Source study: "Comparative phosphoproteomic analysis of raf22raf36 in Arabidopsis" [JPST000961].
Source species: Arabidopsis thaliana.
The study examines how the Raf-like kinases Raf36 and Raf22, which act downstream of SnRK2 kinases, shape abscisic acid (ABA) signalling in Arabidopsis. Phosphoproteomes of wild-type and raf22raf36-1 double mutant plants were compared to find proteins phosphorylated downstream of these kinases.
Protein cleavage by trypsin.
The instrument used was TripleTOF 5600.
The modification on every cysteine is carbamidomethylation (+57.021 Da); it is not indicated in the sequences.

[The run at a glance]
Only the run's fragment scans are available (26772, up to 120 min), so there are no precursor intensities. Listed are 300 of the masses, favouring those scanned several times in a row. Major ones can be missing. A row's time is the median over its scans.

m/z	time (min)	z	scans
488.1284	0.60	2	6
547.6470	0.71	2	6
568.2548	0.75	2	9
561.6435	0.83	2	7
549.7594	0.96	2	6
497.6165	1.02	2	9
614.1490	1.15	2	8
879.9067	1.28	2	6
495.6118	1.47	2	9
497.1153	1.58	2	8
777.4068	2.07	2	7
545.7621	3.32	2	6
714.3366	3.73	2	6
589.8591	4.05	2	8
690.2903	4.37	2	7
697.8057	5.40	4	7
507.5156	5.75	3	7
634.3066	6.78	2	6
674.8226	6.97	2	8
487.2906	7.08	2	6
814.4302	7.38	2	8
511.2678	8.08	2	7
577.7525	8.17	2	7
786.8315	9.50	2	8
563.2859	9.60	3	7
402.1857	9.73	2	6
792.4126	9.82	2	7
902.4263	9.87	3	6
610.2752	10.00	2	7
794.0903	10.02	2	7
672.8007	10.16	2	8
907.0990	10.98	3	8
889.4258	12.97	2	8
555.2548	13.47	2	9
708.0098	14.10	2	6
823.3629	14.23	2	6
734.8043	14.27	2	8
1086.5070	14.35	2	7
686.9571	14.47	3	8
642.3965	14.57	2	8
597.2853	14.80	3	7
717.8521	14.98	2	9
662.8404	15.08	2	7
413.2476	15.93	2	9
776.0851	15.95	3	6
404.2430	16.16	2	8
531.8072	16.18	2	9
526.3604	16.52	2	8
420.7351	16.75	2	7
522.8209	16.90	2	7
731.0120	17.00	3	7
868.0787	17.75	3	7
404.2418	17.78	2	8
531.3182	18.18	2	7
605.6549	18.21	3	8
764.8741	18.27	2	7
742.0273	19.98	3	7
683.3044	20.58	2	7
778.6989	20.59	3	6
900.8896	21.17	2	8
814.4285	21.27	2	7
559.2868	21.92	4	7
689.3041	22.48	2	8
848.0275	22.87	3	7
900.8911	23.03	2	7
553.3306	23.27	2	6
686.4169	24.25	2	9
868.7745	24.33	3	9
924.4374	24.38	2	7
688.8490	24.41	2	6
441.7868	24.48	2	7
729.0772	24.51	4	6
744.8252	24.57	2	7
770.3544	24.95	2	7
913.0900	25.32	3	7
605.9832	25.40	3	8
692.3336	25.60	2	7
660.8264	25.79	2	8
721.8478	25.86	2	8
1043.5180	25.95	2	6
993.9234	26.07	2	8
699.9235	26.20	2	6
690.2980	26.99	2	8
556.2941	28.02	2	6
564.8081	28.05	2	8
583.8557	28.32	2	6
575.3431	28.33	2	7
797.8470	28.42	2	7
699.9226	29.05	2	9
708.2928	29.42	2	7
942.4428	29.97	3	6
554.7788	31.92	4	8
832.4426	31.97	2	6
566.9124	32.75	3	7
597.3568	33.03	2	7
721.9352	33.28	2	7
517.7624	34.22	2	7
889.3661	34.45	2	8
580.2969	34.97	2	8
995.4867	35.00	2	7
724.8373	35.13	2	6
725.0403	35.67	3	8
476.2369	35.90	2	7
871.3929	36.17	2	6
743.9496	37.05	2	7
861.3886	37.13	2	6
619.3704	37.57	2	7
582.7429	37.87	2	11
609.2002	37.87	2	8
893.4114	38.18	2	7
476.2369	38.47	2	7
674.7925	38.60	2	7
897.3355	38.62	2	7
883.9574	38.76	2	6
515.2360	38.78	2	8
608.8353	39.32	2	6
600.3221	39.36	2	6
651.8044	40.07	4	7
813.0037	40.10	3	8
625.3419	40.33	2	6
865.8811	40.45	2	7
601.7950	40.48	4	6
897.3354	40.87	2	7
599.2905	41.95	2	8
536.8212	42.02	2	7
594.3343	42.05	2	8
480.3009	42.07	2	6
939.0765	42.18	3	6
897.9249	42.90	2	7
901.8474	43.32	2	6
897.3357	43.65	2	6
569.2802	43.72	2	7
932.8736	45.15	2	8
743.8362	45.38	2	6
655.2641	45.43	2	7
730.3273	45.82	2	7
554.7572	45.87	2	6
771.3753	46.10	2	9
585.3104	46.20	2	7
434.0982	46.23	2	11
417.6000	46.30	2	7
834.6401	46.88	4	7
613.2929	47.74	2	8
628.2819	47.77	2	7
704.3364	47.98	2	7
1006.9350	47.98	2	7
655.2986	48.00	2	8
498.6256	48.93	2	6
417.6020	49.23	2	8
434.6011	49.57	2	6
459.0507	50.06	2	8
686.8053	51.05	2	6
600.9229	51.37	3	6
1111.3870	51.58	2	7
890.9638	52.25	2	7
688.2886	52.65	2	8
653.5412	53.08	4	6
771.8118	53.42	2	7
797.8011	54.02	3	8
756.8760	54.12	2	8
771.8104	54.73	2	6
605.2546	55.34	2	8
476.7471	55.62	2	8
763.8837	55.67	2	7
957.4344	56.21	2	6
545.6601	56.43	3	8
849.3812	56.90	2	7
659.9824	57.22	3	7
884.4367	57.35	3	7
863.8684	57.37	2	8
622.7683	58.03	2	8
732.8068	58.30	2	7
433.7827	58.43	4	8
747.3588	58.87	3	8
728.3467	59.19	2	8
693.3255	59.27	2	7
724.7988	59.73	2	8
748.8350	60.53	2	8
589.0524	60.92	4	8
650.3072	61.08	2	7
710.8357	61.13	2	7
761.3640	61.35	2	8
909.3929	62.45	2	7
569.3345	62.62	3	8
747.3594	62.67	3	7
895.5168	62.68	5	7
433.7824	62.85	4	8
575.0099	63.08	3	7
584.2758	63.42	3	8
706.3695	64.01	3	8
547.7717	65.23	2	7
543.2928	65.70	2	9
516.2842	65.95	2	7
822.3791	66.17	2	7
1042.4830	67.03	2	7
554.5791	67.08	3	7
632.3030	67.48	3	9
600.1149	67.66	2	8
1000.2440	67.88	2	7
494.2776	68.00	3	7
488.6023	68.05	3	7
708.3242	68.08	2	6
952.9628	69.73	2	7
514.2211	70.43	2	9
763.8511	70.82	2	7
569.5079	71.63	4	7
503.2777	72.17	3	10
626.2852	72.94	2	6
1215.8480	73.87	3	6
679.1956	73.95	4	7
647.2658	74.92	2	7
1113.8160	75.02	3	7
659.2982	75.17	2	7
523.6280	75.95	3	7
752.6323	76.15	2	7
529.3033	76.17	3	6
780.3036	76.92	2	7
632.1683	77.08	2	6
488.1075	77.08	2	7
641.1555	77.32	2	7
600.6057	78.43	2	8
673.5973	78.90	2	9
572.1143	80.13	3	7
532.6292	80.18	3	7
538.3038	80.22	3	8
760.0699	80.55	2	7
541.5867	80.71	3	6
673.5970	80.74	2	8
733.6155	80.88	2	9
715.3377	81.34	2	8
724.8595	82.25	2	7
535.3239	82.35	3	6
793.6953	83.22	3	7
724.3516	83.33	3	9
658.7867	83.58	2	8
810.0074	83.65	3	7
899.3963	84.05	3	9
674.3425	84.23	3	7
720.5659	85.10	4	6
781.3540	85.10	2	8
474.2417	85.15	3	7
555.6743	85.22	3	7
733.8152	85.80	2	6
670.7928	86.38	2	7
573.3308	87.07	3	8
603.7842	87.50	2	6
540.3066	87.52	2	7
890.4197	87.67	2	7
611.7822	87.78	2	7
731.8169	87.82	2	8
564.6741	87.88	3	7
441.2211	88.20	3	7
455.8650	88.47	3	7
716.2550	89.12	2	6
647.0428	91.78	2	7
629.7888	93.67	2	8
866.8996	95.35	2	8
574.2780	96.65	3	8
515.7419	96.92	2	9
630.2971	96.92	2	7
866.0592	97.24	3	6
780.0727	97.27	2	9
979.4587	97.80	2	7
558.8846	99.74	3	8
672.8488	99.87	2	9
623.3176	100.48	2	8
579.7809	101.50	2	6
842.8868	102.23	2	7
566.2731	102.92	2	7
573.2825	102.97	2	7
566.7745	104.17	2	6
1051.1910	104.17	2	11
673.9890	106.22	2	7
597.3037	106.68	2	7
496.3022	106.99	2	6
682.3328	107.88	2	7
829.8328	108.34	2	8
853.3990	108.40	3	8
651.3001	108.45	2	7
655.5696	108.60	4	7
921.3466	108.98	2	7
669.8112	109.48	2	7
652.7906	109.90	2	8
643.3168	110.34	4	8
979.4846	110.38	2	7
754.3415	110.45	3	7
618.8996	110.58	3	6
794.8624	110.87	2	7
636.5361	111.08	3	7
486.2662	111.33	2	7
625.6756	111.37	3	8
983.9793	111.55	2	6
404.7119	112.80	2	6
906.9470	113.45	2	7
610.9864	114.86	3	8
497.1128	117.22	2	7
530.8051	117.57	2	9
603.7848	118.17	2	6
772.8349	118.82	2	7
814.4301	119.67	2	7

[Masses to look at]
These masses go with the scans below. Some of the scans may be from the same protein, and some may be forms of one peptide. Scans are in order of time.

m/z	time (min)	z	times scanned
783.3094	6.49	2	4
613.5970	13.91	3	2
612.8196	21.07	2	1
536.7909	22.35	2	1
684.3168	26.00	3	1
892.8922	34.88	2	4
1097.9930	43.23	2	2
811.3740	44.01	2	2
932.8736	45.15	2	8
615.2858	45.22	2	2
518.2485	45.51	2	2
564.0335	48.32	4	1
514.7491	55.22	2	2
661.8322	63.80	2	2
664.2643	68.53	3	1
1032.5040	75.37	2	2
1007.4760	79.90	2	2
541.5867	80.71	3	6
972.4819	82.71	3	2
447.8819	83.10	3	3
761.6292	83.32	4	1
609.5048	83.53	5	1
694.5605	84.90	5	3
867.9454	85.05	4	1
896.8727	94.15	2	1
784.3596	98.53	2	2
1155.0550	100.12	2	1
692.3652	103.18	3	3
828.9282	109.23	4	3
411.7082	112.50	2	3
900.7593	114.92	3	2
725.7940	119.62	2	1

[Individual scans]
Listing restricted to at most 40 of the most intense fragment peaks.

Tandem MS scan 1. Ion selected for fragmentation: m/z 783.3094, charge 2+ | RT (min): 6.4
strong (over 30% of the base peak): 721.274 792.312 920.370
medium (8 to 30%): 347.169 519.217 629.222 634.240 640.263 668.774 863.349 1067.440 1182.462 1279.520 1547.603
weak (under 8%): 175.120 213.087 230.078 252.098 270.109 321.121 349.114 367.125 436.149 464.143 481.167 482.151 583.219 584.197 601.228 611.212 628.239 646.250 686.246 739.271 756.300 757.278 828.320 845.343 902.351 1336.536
Sequence: DNGPDFGAASDGDGDR 99%
Peak assignments: y1 = 175.120 | int. PD = 213.087 | b2 = 230.078 | int. GPD = 270.109 | y3 = 347.169 | b4-NH3 = 367.125 | b5-H2O = 481.167 | b5-NH3 = 482.151 | y5 = 519.217 | y12-NH3++ = 583.219 | b6-H2O = 628.239 | b6-NH3 = 629.222 | y6 = 634.240 | y13++ = 640.263 | b6 = 646.250 | y14++ = 668.774 | b7-NH3 = 686.246 | y7 = 721.274 | b8-H2O = 756.300 | b8-NH3 = 757.278 | y8 = 792.312 | b9-NH3 = 828.320 | b9 = 845.343 | y9 = 863.349 | y10-H2O = 902.351 | y10 = 920.370 | y11 = 1067.440 | y12 = 1182.462 | y13 = 1279.520 | y14 = 1336.536

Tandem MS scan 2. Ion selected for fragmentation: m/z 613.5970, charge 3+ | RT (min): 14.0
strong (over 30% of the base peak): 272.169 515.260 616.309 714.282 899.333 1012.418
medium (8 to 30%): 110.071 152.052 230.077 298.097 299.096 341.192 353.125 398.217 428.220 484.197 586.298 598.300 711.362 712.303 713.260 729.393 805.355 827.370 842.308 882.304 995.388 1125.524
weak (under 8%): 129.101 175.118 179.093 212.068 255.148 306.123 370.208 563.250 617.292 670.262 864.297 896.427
Sequence: DNSVCHEGIITSSS[Phospho]PR 95%
Peak assignments: immonium H = 110.071 | y1 = 175.118 | b2-H2O = 212.068 | b2 = 230.077 | y2-NH3 = 255.148 | y2 = 272.169 | int. CH = 298.097 | b3-H2O = 299.096 | y3-H3PO4 = 341.192 | y4-H3PO4 = 428.220 | int. SVCH = 484.197 | y5-H3PO4 = 515.260 | b10++ = 563.250 | y6-H3PO4 = 616.309 | y12++ = 712.303 | b6 = 713.260 | y6 = 714.282 | y7-H3PO4 = 729.393 | y14++ = 805.355 | y7 = 827.370 | b7 = 842.308 | b8-NH3 = 882.304 | b8 = 899.333 | b9-NH3 = 995.388 | b9 = 1012.418

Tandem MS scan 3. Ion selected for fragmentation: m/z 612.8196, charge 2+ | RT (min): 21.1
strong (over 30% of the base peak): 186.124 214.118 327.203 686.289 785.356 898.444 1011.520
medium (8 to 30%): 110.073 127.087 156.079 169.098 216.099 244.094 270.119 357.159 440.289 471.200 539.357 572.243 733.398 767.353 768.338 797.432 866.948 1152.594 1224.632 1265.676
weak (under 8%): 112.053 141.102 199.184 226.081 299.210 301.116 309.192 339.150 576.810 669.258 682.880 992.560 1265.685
Sequence: NVLIVNTNSGGH 99%
Peak assignments: immonium H = 110.073 | y1 = 156.079 | a2 = 186.124 | b2 = 214.118 | int. NT = 216.099 | y3 = 270.119 | a3 = 299.210 | b3-H2O = 309.192 | b3 = 327.203 | b4 = 440.289 | y5 = 471.200 | b5 = 539.357 | y6 = 572.243 | y7-NH3 = 669.258 | y7 = 686.289 | y8-H2O = 767.353 | y8-NH3 = 768.338 | y8 = 785.356 | y9 = 898.444 | y10 = 1011.520 | p = 1224.632

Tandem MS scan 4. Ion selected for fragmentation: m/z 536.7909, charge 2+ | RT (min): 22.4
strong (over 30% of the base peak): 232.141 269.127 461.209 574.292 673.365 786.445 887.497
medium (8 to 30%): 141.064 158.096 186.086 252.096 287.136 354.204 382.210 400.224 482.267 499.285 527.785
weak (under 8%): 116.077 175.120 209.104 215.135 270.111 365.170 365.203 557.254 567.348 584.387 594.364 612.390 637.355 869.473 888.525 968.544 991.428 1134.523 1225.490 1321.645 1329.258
Sequence: NATLVLGGDGR 99%
Peak assignments: y1 = 175.120 | b2 = 186.086 | y2 = 232.141 | b3-H2O = 269.127 | b3-NH3 = 270.111 | b3 = 287.136 | b4-H2O = 382.210 | b4 = 400.224 | y5 = 461.209 | b5-NH3 = 482.267 | b5 = 499.285 | p-H2O++ = 527.785 | y6 = 574.292 | b6-H2O = 594.364 | y7 = 673.365 | y8 = 786.445 | y9-H2O = 869.473 | y9 = 887.497

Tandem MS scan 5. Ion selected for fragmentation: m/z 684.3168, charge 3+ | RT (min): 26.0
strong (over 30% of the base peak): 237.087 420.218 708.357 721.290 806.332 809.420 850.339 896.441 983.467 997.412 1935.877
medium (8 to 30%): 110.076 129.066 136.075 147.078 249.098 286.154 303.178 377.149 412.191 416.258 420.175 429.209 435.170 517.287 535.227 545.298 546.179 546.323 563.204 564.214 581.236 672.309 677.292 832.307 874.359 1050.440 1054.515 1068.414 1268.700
Sequence: QHEGELESSASSTYELQR 99%
Peak assignments: immonium Y = 136.075 | b2-NH3 = 249.098 | y2-NH3 = 286.154 | y2 = 303.178 | b3-H2O = 377.149 | y3 = 416.258 | b4-NH3 = 435.170 | y4 = 545.298 | b5-NH3 = 564.214 | b5 = 581.236 | b6-NH3 = 677.292 | y5 = 708.357 | b7-NH3 = 806.332 | y6 = 809.420 | y7 = 896.441 | y8 = 983.467 | b9 = 997.412 | b10-H2O = 1050.440 | y9 = 1054.515

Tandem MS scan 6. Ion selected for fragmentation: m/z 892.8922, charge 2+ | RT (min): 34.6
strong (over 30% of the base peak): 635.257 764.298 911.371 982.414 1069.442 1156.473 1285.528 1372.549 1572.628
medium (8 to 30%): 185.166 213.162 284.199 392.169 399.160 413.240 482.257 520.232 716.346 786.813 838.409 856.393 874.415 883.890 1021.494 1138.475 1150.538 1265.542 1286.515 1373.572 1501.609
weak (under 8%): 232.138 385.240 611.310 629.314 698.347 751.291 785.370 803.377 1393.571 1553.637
Sequence: VLAESESSAFEDQCGR 99%
Peak assignments: a2 = 185.166 | b2 = 213.162 | y2 = 232.138 | b3 = 284.199 | y3 = 392.169 | b4 = 413.240 | b5-H2O = 482.257 | y4 = 520.232 | b6-H2O = 611.310 | b6 = 629.314 | y5 = 635.257 | b7-H2O = 698.347 | b7 = 716.346 | y13++ = 751.291 | y6 = 764.298 | b8-H2O = 785.370 | y14++ = 786.813 | b8 = 803.377 | b9-H2O = 856.393 | b9 = 874.415 | p-H2O++ = 883.890 | y7 = 911.371 | y8 = 982.414 | b10 = 1021.494 | y9 = 1069.442 | y10-H2O = 1138.475 | b11 = 1150.538 | y10 = 1156.473 | b12 = 1265.542 | y11 = 1285.528 | y12 = 1372.549 | y13 = 1501.609 | b14 = 1553.637 | y14 = 1572.628

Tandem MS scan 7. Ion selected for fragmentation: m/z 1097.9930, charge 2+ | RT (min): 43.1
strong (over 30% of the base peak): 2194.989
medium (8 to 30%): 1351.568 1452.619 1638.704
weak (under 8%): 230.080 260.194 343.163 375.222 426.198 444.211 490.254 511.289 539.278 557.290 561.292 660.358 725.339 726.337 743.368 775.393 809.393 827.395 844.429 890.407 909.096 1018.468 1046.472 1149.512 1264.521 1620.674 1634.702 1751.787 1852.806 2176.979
Sequence: DNLTLWTSDMQDDVADDIK 99%
Peak assignments: b2 = 230.080 | y2 = 260.194 | b3 = 343.163 | y3 = 375.222 | b4-H2O = 426.198 | b4 = 444.211 | y4 = 490.254 | b5-H2O = 539.278 | b5 = 557.290 | y5 = 561.292 | y6 = 660.358 | b6-NH3 = 726.337 | b6 = 743.368 | y7 = 775.393 | b7-NH3 = 827.395 | b7 = 844.429 | y8 = 890.407 | y9 = 1018.468 | b9 = 1046.472 | y10 = 1149.512 | y11 = 1264.521 | y12 = 1351.568 | y13 = 1452.619 | y14-H2O = 1620.674 | b14 = 1634.702 | y14 = 1638.704 | y15 = 1751.787 | y16 = 1852.806 | p = 2194.989

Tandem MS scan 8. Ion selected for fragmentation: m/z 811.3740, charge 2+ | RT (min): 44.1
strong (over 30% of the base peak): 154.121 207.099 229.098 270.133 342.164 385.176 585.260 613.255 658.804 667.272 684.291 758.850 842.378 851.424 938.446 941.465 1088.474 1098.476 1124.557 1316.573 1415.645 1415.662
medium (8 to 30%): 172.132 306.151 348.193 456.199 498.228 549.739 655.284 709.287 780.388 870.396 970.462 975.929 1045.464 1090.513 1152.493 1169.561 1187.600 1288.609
Sequence: NNPTADASAQQAFVTS 99%
Peak assignments: y2 = 207.099 | b2 = 229.098 | int. FVT = 348.193 | b5 = 498.228 | a6 = 585.260 | b6 = 613.255 | b7-NH3 = 667.272 | b7 = 684.291 | y7 = 780.388 | b9 = 842.378 | y8 = 851.424 | y9 = 938.446 | b11 = 1098.476 | b12-NH3 = 1152.493 | b13 = 1316.573 | b14 = 1415.662

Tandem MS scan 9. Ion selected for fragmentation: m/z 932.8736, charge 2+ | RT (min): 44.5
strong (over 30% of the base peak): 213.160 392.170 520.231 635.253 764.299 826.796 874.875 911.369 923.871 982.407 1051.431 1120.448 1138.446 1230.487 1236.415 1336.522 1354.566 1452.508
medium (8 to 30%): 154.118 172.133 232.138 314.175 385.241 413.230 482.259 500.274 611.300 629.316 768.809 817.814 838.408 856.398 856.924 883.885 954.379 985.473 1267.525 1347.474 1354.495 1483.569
Against scan 6, the neutral mass is about 79.96 Da heavier. The peaks in common include that scan's b6, y2, y3, y4, y5, y6, y7 and y8. Shifted by that mass, divided by the ion's charge: scan 6's b9 to 954.379, b11 to 1230.487, y10 to 1236.415, y12 to 1452.508, y14++ to 826.796.
Sequence: VLAESESS[Phospho]AFEDQCGR 95%
Peak assignments: b2 = 213.160 | y2 = 232.138 | y3 = 392.170 | b5-H2O = 482.259 | b5 = 500.274 | y4 = 520.231 | b6-H2O = 611.300 | b6 = 629.316 | y5 = 635.253 | y6 = 764.299 | y14++ = 826.796 | b9-H3PO4 = 856.398 | p-H3PO4++ = 883.885 | y7 = 911.369 | p-H2O++ = 923.871 | b9 = 954.379 | y8 = 982.407 | y9-H3PO4 = 1051.431 | y10-H3PO4 = 1138.446 | b11 = 1230.487 | y10 = 1236.415 | y11-H2O = 1347.474 | y12 = 1452.508 | y13-H3PO4 = 1483.569

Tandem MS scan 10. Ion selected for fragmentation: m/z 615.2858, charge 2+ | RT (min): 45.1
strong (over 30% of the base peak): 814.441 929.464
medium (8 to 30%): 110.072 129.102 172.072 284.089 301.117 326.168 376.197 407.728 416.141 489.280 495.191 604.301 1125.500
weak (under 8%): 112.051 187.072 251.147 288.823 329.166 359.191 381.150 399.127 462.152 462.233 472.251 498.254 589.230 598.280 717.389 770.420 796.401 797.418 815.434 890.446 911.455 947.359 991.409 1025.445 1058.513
Sequence: NGEDPLDLSNR 90%
Peak assignments: b2 = 172.072 | int. GE = 187.072 | b3-NH3 = 284.089 | b3 = 301.117 | y3 = 376.197 | y7++ = 407.728 | b4 = 416.141 | y4-NH3 = 472.251 | y4 = 489.280 | b5-H2O = 495.191 | y5 = 604.301 | y6 = 717.389 | y7-NH3 = 797.418 | y7 = 814.441 | y8-H2O = 911.455 | y8 = 929.464 | y9 = 1058.513

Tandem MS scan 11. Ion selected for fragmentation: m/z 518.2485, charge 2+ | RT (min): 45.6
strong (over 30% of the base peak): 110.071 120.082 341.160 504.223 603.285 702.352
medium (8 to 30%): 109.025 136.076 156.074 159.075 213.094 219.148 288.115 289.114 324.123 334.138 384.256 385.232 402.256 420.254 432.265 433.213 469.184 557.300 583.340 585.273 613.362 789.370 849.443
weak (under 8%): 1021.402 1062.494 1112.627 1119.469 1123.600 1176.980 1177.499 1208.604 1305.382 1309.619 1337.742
Sequence: EGFVT[Phospho]FKK 80%
Peak assignments: immonium F = 120.082 | a2 = 159.075 | b3 = 334.138 | b4 = 433.213 | y4-H2O = 585.273 | y4 = 603.285 | y5 = 702.352 | y6 = 849.443

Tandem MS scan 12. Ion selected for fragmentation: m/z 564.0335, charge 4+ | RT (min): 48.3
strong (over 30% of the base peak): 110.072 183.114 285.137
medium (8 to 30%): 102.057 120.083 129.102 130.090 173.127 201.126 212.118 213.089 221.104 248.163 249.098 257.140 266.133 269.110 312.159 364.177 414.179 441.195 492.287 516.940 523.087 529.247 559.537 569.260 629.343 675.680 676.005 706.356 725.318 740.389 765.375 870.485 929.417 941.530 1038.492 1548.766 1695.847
Sequence: EVETVFHEFGHALQHMLTK 99%
Peak assignments: immonium H = 110.072 | immonium F = 120.083 | y1-H2O = 129.102 | a2 = 201.126 | y2 = 248.163 | int. FH-CO = 257.140 | int. FH = 285.137 | int. FHE = 414.179 | b4-H2O = 441.195 | y4 = 492.287 | p-H2O++++ = 559.537 | y5 = 629.343 | y17+++ = 675.680 | y12++ = 706.356 | y6-NH3 = 740.389 | y7 = 870.485 | y8 = 941.530 | y13 = 1548.766 | y14 = 1695.847

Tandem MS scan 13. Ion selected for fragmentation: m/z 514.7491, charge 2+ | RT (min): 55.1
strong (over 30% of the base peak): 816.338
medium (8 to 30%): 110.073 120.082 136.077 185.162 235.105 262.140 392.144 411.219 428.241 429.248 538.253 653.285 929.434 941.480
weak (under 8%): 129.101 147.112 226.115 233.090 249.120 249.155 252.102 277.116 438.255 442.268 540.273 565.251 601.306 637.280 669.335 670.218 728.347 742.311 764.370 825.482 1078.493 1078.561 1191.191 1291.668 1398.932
Sequence: VLYDFEDK 99%
Peak assignments: immonium F = 120.082 | y1-H2O = 129.101 | immonium Y = 136.077 | y1 = 147.112 | a2 = 185.162 | y2 = 262.140 | int. DFE = 392.144 | y4 = 538.253 | y5 = 653.285 | y6 = 816.338 | y7 = 929.434

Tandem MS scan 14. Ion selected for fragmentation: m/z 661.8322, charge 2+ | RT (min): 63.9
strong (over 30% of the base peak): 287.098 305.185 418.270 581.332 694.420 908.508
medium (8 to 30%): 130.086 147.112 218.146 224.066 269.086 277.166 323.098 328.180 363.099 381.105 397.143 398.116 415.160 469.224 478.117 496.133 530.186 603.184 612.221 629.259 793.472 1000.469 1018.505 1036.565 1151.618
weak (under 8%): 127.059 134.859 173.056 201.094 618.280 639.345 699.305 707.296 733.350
Sequence: N[Deamidated]GNQDVIYLSAK 50%; N[Deamidated]GNQDVLYLSAK 50%
Peak assignments (first sequence): y1-NH3 = 130.086 | y1 = 147.112 | b2 = 173.056 | y2 = 218.146 | b3-H2O = 269.086 | b3 = 287.098 | y3 = 305.185 | b4-H2O = 397.143 | b4 = 415.160 | y4 = 418.270 | b5 = 530.186 | y5 = 581.332 | b6-NH3 = 612.221 | b6 = 629.259 | y6 = 694.420 | y7 = 793.472 | y8 = 908.508 | b9-H2O = 1000.469 | y9 = 1036.565

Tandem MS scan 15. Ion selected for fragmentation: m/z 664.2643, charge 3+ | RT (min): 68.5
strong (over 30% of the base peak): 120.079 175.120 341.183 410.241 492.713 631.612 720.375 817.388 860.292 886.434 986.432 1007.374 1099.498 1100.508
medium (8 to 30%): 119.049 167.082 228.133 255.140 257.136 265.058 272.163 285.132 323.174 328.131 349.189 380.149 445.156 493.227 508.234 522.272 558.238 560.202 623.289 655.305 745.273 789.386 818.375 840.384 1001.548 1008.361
Sequence: HFCDQGDFPS[Phospho]PTSYPR 99%
Peak assignments: immonium F = 120.079 | y1 = 175.120 | y2-NH3 = 255.140 | a2 = 257.136 | int. PS[Phospho] = 265.058 | b2 = 285.132 | y8++ = 492.713 | y4 = 522.272 | b4 = 560.202 | p-H3PO4+++ = 631.612 | y6 = 720.375 | b6 = 745.273 | y7-H3PO4 = 789.386 | b7 = 860.292 | y8-H3PO4 = 886.434 | b8 = 1007.374

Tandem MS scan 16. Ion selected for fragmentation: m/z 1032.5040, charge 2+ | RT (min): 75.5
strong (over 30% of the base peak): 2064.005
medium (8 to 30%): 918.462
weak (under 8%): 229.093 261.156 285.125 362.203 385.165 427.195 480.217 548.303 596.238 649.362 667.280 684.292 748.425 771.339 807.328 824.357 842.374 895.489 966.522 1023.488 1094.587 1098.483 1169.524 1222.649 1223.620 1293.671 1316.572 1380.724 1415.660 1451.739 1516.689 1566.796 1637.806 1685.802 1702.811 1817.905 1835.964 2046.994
Relative to scan 8, this peptide measures about 442.26 Da heavier. The peaks in common include that scan's b2, b7, b9, b11, b13 and b14. Moved by the same mass: that scan's y2 to 649.362 (y6 here), y7 to 1222.649 (y11 here), y8 to 1293.671 (y12 here), y9 to 1380.724 (y13 here).
Sequence: NNPTADASAQQAFVTSVTNK 99%
Peak assignments: b2 = 229.093 | y2 = 261.156 | y3 = 362.203 | b4 = 427.195 | b5-H2O = 480.217 | y5 = 548.303 | b6-NH3 = 596.238 | y6 = 649.362 | b7-NH3 = 667.280 | b7 = 684.292 | y7 = 748.425 | b8 = 771.339 | b9-H2O = 824.357 | b9 = 842.374 | y8 = 895.489 | y18++ = 918.462 | y9 = 966.522 | p-H2O++ = 1023.488 | y10 = 1094.587 | b11 = 1098.483 | b12 = 1169.524 | y11 = 1222.649 | y12 = 1293.671 | b13 = 1316.572 | y13 = 1380.724 | b14 = 1415.660 | y14 = 1451.739 | b15 = 1516.689 | y15 = 1566.796 | y16 = 1637.806 | b17-NH3 = 1685.802 | b17 = 1702.811 | y18-H2O = 1817.905 | p = 2064.005

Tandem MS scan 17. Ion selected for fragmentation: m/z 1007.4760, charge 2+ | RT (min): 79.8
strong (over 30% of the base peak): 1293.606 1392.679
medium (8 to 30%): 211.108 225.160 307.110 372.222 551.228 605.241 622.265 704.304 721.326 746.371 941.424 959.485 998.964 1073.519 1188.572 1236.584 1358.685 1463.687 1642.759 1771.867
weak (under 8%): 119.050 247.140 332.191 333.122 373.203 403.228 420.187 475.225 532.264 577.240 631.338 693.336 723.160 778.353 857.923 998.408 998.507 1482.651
Sequence: AFSNMAVGYNNVDVEAANK 99%
Peak assignments: y3 = 332.191 | int. SNM = 333.122 | y4 = 403.228 | b4 = 420.187 | y5 = 532.264 | b5 = 551.228 | b6-NH3 = 605.241 | b6 = 622.265 | y6 = 631.338 | a7 = 693.336 | b7-NH3 = 704.304 | b7 = 721.326 | y7 = 746.371 | b8 = 778.353 | b9 = 941.424 | y9 = 959.485 | p-NH3++ = 998.964 | y10 = 1073.519 | y11 = 1236.584 | y12 = 1293.606 | y13 = 1392.679 | y14 = 1463.687 | b14 = 1482.651

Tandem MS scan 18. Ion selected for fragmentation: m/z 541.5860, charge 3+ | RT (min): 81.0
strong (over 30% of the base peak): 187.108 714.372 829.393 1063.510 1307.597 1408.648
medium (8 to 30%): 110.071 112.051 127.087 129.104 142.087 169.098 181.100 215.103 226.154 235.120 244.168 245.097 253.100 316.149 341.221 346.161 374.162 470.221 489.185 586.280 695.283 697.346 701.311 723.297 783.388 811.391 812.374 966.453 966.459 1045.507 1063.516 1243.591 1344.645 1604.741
Sequence: DVTPM[Oxidation]PHN[Deamidated]GCRPPK 95%; DVTP[Oxidation]MPHN[Deamidated]GCRPPK 5%
Peak assignments (first sequence): immonium H = 110.071 | y1-H2O = 129.104 | a2 = 187.108 | b2 = 215.103 | y2-H2O = 226.154 | int. PH = 235.120 | y2 = 244.168 | int. PM[Oxidation] = 245.097 | b3 = 316.149 | y3 = 341.221 | int. GCR = 374.162 | y12+++ = 470.221 | int. N[Deamidated]GCR = 489.185 | y6-NH3 = 697.346 | y6 = 714.372 | int. PHN[Deamidated]GCR = 723.297 | y7-NH3 = 812.374 | y7 = 829.393 | y8 = 966.459 | y9 = 1063.510 | y11 = 1307.597 | y12-CH4SO = 1344.645 | y12 = 1408.648

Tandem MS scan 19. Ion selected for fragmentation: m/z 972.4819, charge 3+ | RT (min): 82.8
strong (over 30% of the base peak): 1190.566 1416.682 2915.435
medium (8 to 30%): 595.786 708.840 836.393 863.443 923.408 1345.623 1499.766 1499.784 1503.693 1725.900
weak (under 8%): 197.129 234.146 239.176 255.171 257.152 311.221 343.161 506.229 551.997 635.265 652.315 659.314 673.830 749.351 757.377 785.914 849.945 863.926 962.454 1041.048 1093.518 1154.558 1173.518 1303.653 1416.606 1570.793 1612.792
Sequence: DNLYEQKPEEVAPVIPAVSSTNNGESK 90%
Peak assignments: int. PV = 197.129 | y2 = 234.146 | b3 = 343.161 | b4 = 506.229 | y12++ = 595.786 | b5 = 635.265 | b12++ = 708.840 | y7 = 749.351 | b13++ = 757.377 | y16++ = 785.914 | b15++ = 863.443 | y9 = 923.408 | y11 = 1093.518 | y12-NH3 = 1173.518 | y12 = 1190.566 | y13 = 1303.653 | b11 = 1345.623 | b12 = 1416.682 | y15 = 1499.766 | y16 = 1570.793 | b14 = 1612.792 | b15 = 1725.900 | p = 2915.435

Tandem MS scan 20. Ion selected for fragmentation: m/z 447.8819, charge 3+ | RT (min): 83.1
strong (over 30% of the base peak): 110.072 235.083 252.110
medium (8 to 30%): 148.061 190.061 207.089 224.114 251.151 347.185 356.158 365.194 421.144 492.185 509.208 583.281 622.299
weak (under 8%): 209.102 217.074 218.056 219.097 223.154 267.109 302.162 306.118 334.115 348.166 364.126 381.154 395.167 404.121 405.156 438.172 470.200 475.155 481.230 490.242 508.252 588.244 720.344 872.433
Sequence: NHEGALHLNHAE 99%
Peak assignments: immonium H = 110.072 | y1 = 148.061 | int. HA = 209.102 | y2 = 219.097 | int. LH-CO = 223.154 | a2 = 224.114 | b2-NH3 = 235.083 | int. LH = 251.151 | b2 = 252.110 | int. HE = 267.109 | y3 = 356.158 | b3-NH3 = 364.126 | int. HLN = 365.194 | b3 = 381.154 | int. HEGA = 395.167 | b4-NH3 = 421.144 | b4 = 438.172 | y4 = 470.200 | b5-NH3 = 492.185 | b5 = 509.208 | y5 = 583.281 | b6 = 622.299 | y6 = 720.344 | b8 = 872.433

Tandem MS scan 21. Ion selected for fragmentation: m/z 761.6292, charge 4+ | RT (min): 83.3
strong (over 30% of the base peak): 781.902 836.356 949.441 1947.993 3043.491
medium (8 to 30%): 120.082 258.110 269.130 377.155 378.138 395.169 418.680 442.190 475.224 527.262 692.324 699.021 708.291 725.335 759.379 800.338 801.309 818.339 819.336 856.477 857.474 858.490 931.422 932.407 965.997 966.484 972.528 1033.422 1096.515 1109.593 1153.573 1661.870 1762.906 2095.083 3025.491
Sequence: QEHPESQIFGQTVTTNHHGELENLGIK 90%
Peak assignments: immonium F = 120.082 | b2 = 258.110 | b3-H2O = 377.155 | b3-NH3 = 378.138 | b3 = 395.169 | b7++ = 418.680 | b8++ = 475.224 | y19+++ = 699.021 | b6 = 708.291 | y14++ = 781.902 | b7-H2O = 818.339 | b7-NH3 = 819.336 | b7 = 836.356 | b8-H2O = 931.422 | b8-NH3 = 932.407 | b8 = 949.441 | y18-NH3++ = 965.997 | b26+++ = 966.484 | y9 = 972.528 | b9 = 1096.515 | y10 = 1109.593 | y15 = 1661.870 | y16 = 1762.906 | y18 = 1947.993 | y19 = 2095.083 | p = 3043.491

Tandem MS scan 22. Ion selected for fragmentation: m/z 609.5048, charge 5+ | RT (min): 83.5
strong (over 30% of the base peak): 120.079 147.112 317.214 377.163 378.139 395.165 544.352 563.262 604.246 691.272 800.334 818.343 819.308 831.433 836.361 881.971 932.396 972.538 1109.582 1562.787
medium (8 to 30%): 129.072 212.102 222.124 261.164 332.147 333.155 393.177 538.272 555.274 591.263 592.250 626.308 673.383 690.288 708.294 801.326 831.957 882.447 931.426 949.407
The same neutral mass as scan 21, in a different charge state and at about the same time. Recurring here: scan 21's b3, b6, b7, y9 and y10.
Sequence: QEHPESQIFGQTVTTNHHGELENLGIK 90%
Peak assignments: immonium F = 120.079 | y1 = 147.112 | y3 = 317.214 | int. HHG = 332.147 | int. FGQ = 333.155 | b3-H2O = 377.163 | b3-NH3 = 378.139 | b3 = 395.165 | y5 = 544.352 | int. PESQI = 555.274 | b5-NH3 = 604.246 | y6 = 673.383 | b6-H2O = 690.288 | b6-NH3 = 691.272 | b6 = 708.294 | b7-H2O = 818.343 | y15++ = 831.433 | b7 = 836.361 | y16++ = 881.971 | b8-H2O = 931.426 | b8-NH3 = 932.396 | y9 = 972.538 | y10 = 1109.582 | y14 = 1562.787

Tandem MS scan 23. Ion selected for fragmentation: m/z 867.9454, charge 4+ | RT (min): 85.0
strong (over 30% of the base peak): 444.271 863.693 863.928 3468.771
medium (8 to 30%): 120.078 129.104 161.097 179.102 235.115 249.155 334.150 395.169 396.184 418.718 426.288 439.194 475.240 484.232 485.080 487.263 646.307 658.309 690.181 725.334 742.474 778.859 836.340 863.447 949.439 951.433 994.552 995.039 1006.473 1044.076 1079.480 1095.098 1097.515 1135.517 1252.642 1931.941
Relative to scan 21, this peptide measures about 425.26 Da heavier. The peaks in common include scan 21's b3, b7 and b8.
Sequence: QEHPESQIFGQTVTTNHHGELENLGIKPSLK 60%
Peak assignments: immonium F = 120.078 | y1-H2O = 129.104 | b3 = 395.169 | y7 = 742.474 | b7 = 836.340 | p-H2O++++ = 863.447 | p-NH3++++ = 863.693 | b8 = 949.439 | y19++ = 1044.076 | b9-NH3 = 1079.480 | b10-H2O = 1135.517 | p = 3468.771

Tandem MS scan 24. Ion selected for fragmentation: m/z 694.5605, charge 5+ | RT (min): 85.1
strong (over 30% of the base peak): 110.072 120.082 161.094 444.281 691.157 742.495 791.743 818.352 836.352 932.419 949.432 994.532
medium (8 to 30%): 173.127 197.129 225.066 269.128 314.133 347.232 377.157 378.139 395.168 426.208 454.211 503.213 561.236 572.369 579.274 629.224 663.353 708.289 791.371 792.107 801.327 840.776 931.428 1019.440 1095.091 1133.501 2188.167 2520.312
Against scan 21, this peptide measures about 425.28 Da heavier. Recurring here: that scan's b3, b6, b7 and b8. Shifted by that mass, divided by the ion's charge: that scan's y14++ to 994.532 (y18++ here), y16 to 2188.167 (y20 here), y19 to 2520.312 (y23 here), y19+++ to 840.776 (y23+++ here).
Sequence: QEHPESQIFGQTVTTNHHGELENLGIKPSLK 90%
Peak assignments: immonium H = 110.072 | immonium F = 120.082 | int. PES = 314.133 | y3 = 347.232 | b3-H2O = 377.157 | b3-NH3 = 378.139 | b3 = 395.168 | y4 = 444.281 | y5 = 572.369 | y18+++ = 663.353 | p-NH3^5 = 691.157 | b6 = 708.289 | y7 = 742.495 | y22+++ = 791.743 | b7-H2O = 818.352 | b7 = 836.352 | y23+++ = 840.776 | b8-H2O = 931.428 | b8-NH3 = 932.419 | b8 = 949.432 | y18++ = 994.532 | y20 = 2188.167 | y23 = 2520.312

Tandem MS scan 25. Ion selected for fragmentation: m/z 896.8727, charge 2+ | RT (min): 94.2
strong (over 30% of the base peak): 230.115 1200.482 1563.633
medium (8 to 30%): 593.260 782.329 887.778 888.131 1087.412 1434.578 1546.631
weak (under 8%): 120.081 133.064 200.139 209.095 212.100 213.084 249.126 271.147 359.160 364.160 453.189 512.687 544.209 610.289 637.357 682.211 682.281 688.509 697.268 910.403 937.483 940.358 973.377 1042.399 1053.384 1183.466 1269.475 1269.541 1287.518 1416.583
Sequence: NSNHDENEFISFEPN 99%
Peak assignments: immonium F = 120.081 | y2-NH3 = 213.084 | y2 = 230.115 | y3 = 359.160 | b4 = 453.189 | b9++ = 544.209 | y5 = 593.260 | b13++ = 782.329 | b8 = 940.358 | b9 = 1087.412 | b10-NH3 = 1183.466 | b10 = 1200.482 | b11 = 1287.518 | b12-H2O = 1416.583 | b12 = 1434.578 | b13-NH3 = 1546.631 | b13 = 1563.633

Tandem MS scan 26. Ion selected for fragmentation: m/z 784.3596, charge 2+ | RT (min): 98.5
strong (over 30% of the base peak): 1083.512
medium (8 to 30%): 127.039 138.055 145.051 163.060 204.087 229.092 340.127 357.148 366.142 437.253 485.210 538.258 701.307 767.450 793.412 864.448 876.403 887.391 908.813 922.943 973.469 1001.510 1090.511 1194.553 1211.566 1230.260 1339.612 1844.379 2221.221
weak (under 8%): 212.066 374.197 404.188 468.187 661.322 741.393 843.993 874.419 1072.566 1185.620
Sequence: NNQQPVWYFEDK 99%
Peak assignments: b2-NH3 = 212.066 | b2 = 229.092 | b3-NH3 = 340.127 | b3 = 357.148 | b4-NH3 = 468.187 | b4 = 485.210 | y4 = 538.258 | y10-H2O++ = 661.322 | y5 = 701.307 | y6 = 887.391 | y8 = 1083.512 | y9-NH3 = 1194.553 | y9 = 1211.566 | y10 = 1339.612

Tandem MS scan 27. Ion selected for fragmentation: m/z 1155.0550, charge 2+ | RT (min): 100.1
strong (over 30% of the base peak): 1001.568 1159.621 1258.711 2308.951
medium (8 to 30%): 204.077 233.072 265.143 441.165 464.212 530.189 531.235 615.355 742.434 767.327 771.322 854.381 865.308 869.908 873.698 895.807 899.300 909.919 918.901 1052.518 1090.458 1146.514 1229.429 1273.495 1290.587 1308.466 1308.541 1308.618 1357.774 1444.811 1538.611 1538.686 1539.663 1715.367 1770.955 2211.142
Sequence: DNQT[Phospho]PTQSVVSAPTSTLQNLK 90%
Peak assignments: b4-H3PO4 = 441.165 | b7-H3PO4 = 767.327 | b7 = 865.308 | y9 = 1001.568 | b10-H3PO4 = 1052.518 | y11 = 1159.621 | y12 = 1258.711 | b12 = 1308.541 | y13 = 1357.774 | y14 = 1444.811 | y17 = 1770.955

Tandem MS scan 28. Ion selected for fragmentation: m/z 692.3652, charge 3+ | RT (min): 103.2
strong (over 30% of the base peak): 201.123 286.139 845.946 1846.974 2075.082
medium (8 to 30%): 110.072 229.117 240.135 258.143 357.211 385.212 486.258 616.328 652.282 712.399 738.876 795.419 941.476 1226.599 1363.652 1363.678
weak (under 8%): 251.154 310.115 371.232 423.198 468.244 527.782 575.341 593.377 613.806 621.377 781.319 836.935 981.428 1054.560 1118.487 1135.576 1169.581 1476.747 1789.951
Sequence: DLGVTILHGDLNDHESLVK 99%
Peak assignments: immonium H = 110.072 | a2 = 201.123 | b2 = 229.117 | a3 = 258.143 | b3 = 286.139 | int. HGD = 310.115 | a4 = 357.211 | int. LGVT = 371.232 | b4 = 385.212 | int. LHGD = 423.198 | b5-H2O = 468.244 | b5 = 486.258 | y9++ = 527.782 | y5 = 575.341 | y11++ = 613.806 | b12-NH3++ = 616.328 | y6 = 712.399 | y13++ = 738.876 | y14++ = 795.419 | y15-H2O++ = 836.935 | y15++ = 845.946 | y8 = 941.476 | y9 = 1054.560 | y10 = 1169.581 | y11 = 1226.599 | y12 = 1363.652 | b13 = 1363.678 | y13 = 1476.747 | y16 = 1789.951 | y17 = 1846.974 | p = 2075.082

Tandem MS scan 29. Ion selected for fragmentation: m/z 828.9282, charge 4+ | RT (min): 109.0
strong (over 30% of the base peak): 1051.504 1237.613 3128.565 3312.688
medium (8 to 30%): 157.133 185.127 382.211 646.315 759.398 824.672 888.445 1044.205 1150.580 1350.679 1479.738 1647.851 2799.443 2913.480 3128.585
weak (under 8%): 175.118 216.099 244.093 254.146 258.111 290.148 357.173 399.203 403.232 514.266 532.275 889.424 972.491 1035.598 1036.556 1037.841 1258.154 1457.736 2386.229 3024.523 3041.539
Sequence: ALSQNGNIENPRPSKVQELSVYEINELDR 99%
Peak assignments: a2 = 157.133 | y1 = 175.118 | b2 = 185.127 | int. SQ = 216.099 | int. EN = 244.093 | b3-H2O = 254.146 | int. QE = 258.111 | y2 = 290.148 | b4-H2O = 382.211 | int. NGNI = 399.203 | y3 = 403.232 | b5 = 514.266 | y4 = 532.275 | y5 = 646.315 | y6 = 759.398 | p-NH3++++ = 824.672 | y7 = 888.445 | y8 = 1051.504 | y9 = 1150.580 | y10 = 1237.613 | y21++ = 1258.154 | y11 = 1350.679 | y12 = 1479.738 | y20 = 2386.229 | y24 = 2799.443 | y25 = 2913.480 | y26-NH3 = 3024.523 | y26 = 3041.539 | y27 = 3128.565 | p = 3312.688

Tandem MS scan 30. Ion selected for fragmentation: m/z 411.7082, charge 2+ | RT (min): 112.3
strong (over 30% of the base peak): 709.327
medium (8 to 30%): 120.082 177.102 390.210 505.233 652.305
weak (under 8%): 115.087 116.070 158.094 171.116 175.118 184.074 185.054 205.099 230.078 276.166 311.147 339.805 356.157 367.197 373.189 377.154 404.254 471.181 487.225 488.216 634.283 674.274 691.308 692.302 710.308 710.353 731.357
Sequence: LGFQDSR 85%; LGFDQSR 10%
Peak assignments (first sequence): immonium F = 120.082 | y1-NH3 = 158.094 | b2 = 171.116 | y1 = 175.118 | int. GF-CO = 177.102 | int. GF = 205.099 | y4-H2O = 487.225 | y4-NH3 = 488.216 | y4 = 505.233 | y5-H2O = 634.283 | y5 = 652.305 | y6-H2O = 691.308 | y6-NH3 = 692.302 | y6 = 709.327

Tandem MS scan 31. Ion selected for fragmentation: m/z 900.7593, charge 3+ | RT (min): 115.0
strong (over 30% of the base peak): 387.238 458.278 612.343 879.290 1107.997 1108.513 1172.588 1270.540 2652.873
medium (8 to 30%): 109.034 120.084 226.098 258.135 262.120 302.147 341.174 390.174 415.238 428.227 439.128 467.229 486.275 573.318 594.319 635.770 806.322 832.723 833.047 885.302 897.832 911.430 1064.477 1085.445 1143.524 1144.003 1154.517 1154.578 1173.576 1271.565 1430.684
Sequence: FGPLASGLENETTLPSY[Phospho]GSSPPRDK 60%; FGPLASGLENETTLPSYGSS[Phospho]PPRDK 25%
Peak assignments (first sequence): b3 = 302.147 | a4 = 387.238 | b4 = 415.238 | b5 = 486.275 | y5 = 612.343 | y11++ = 635.770 | y23+++ = 832.723 | y19++ = 1064.477 | y20++ = 1107.997 | y21++ = 1143.524 | y11 = 1270.540

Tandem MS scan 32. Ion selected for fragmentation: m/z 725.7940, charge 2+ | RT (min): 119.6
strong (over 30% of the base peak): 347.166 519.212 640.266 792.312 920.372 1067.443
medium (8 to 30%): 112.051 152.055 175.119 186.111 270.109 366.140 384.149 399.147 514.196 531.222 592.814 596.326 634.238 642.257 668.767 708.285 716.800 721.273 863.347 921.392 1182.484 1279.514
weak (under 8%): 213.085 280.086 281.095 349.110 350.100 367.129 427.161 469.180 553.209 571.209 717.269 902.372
Compared with scan 1, this peptide measures about 115.03 Da lighter. Recurring here: scan 1's y8, y9, y10, y11, y12, y13, y13++ and y14++. Shifted by that mass: scan 1's b6 to 531.222 (b5 here).
Sequence: NGPDFGAASDGDGDR 99%
Peak assignments: y1 = 175.119 | int. PD = 213.085 | int. GPD = 270.109 | y3 = 347.166 | b4-H2O = 366.140 | b4-NH3 = 367.129 | b4 = 384.149 | b5-NH3 = 514.196 | y5 = 519.212 | b5 = 531.222 | b6-NH3 = 571.209 | y6 = 634.238 | y13++ = 640.266 | b7-NH3 = 642.257 | y14++ = 668.767 | p-H2O++ = 716.800 | p-NH3++ = 717.269 | y7 = 721.273 | y8 = 792.312 | y9 = 863.347 | y10-H2O = 902.372 | y10 = 920.372 | y11 = 1067.443 | y12 = 1182.484 | y13 = 1279.514

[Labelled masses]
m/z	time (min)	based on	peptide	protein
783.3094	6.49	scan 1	DNGPDFGAASDGDGDR	PGMP
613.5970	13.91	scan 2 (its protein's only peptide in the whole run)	DNSVCHEGIITSSS[Phospho]PR	DAW1 (rests on one peptide)
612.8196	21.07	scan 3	NVLIVNTNSGGH	CSP41A
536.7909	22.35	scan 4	NATLVLGGDGR	PGMP
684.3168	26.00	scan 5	QHEGELESSASSTYELQR	RPP3A
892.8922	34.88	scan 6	VLAESESSAFEDQCGR	BCA2
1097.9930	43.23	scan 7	DNLTLWTSDMQDDVADDIK	GRF1
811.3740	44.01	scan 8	NNPTADASAQQAFVTS	GLL22
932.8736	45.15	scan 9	VLAESESS[Phospho]AFEDQCGR	BCA2
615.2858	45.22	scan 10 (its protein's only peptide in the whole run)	NGEDPLDLSNR	At5g38830 (rests on one peptide)
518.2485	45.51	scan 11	EGFVT[Phospho]FKK (uncertain)	BCA2, if the peptide is right
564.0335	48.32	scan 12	EVETVFHEFGHALQHMLTK	CYOP (or a close relative)
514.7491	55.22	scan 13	VLYDFEDK	SHM1
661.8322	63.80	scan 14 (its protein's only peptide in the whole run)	N[Deamidated]GNQDVIYLSAK (I or L uncertain)	BETAB-AD (or a close relative) (rests on one peptide)
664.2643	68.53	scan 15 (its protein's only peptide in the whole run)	HFCDQGDFPS[Phospho]PTSYPR	T1G12.19 (rests on one peptide)
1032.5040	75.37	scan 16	NNPTADASAQQAFVTSVTNK	GLL22
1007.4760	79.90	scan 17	AFSNMAVGYNNVDVEAANK	HPR
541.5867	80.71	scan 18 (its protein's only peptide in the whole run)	DVTPM[Oxidation]PHN[Deamidated]GCRPPK (site uncertain)	rps11 (rests on one peptide)
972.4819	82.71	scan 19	DNLYEQKPEEVAPVIPAVSSTNNGESK	AGD8
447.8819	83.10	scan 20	NHEGALHLNHAE	CYS6
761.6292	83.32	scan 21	QEHPESQIFGQTVTTNHHGELENLGIK	hypothetical protein (A0A7G2EFF7)
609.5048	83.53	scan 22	QEHPESQIFGQTVTTNHHGELENLGIK	hypothetical protein (A0A7G2EFF7)
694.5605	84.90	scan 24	QEHPESQIFGQTVTTNHHGELENLGIKPSLK	hypothetical protein (A0A7G2EFF7)
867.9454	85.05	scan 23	QEHPESQIFGQTVTTNHHGELENLGIKPSLK (uncertain)	hypothetical protein (A0A7G2EFF7), if the peptide is right
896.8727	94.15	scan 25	NSNHDENEFISFEPN	PRMT11
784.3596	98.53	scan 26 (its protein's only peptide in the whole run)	NNQQPVWYFEDK	BETAC-AD (rests on one peptide)
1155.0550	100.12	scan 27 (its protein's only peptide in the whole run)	DNQT[Phospho]PTQSVVSAPTSTLQNLK	RPN3B (rests on one peptide)
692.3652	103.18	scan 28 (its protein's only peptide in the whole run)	DLGVTILHGDLNDHESLVK	At1g75280 (rests on one peptide)
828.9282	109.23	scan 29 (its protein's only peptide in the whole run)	ALSQNGNIENPRPSKVQELSVYEINELDR	AOC2 (rests on one peptide)
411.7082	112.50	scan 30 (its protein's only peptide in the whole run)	LGFQDSR	hypothetical protein (A0A7G2FIE9) (rests on one peptide)
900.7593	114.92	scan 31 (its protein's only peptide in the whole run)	FGPLASGLENETTLPSY[Phospho]GSSPPRDK (site uncertain)	ISTL4 (rests on one peptide)
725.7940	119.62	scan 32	NGPDFGAASDGDGDR	PGMP

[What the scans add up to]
- Scans 1, 4 and 32: 3 peptides of Phosphoglucomutase, chloroplastic (PGMP, Q9SCY0). These scans cover residues 118-128 and 336-351 of its 623 residues.
- Scans 8 and 16: 2 peptides of GDSL esterase/lipase 22 (GLL22, Q1H583). These scans cover residues 169-188 of its 391 residues.
- Scans 21, 22 and 24: 2 peptides of hypothetical protein (AT9943_LOCUS8909, A0A7G2EFF7). These scans cover residues 109-139 of its 351 residues. Scan 23 may belong here too.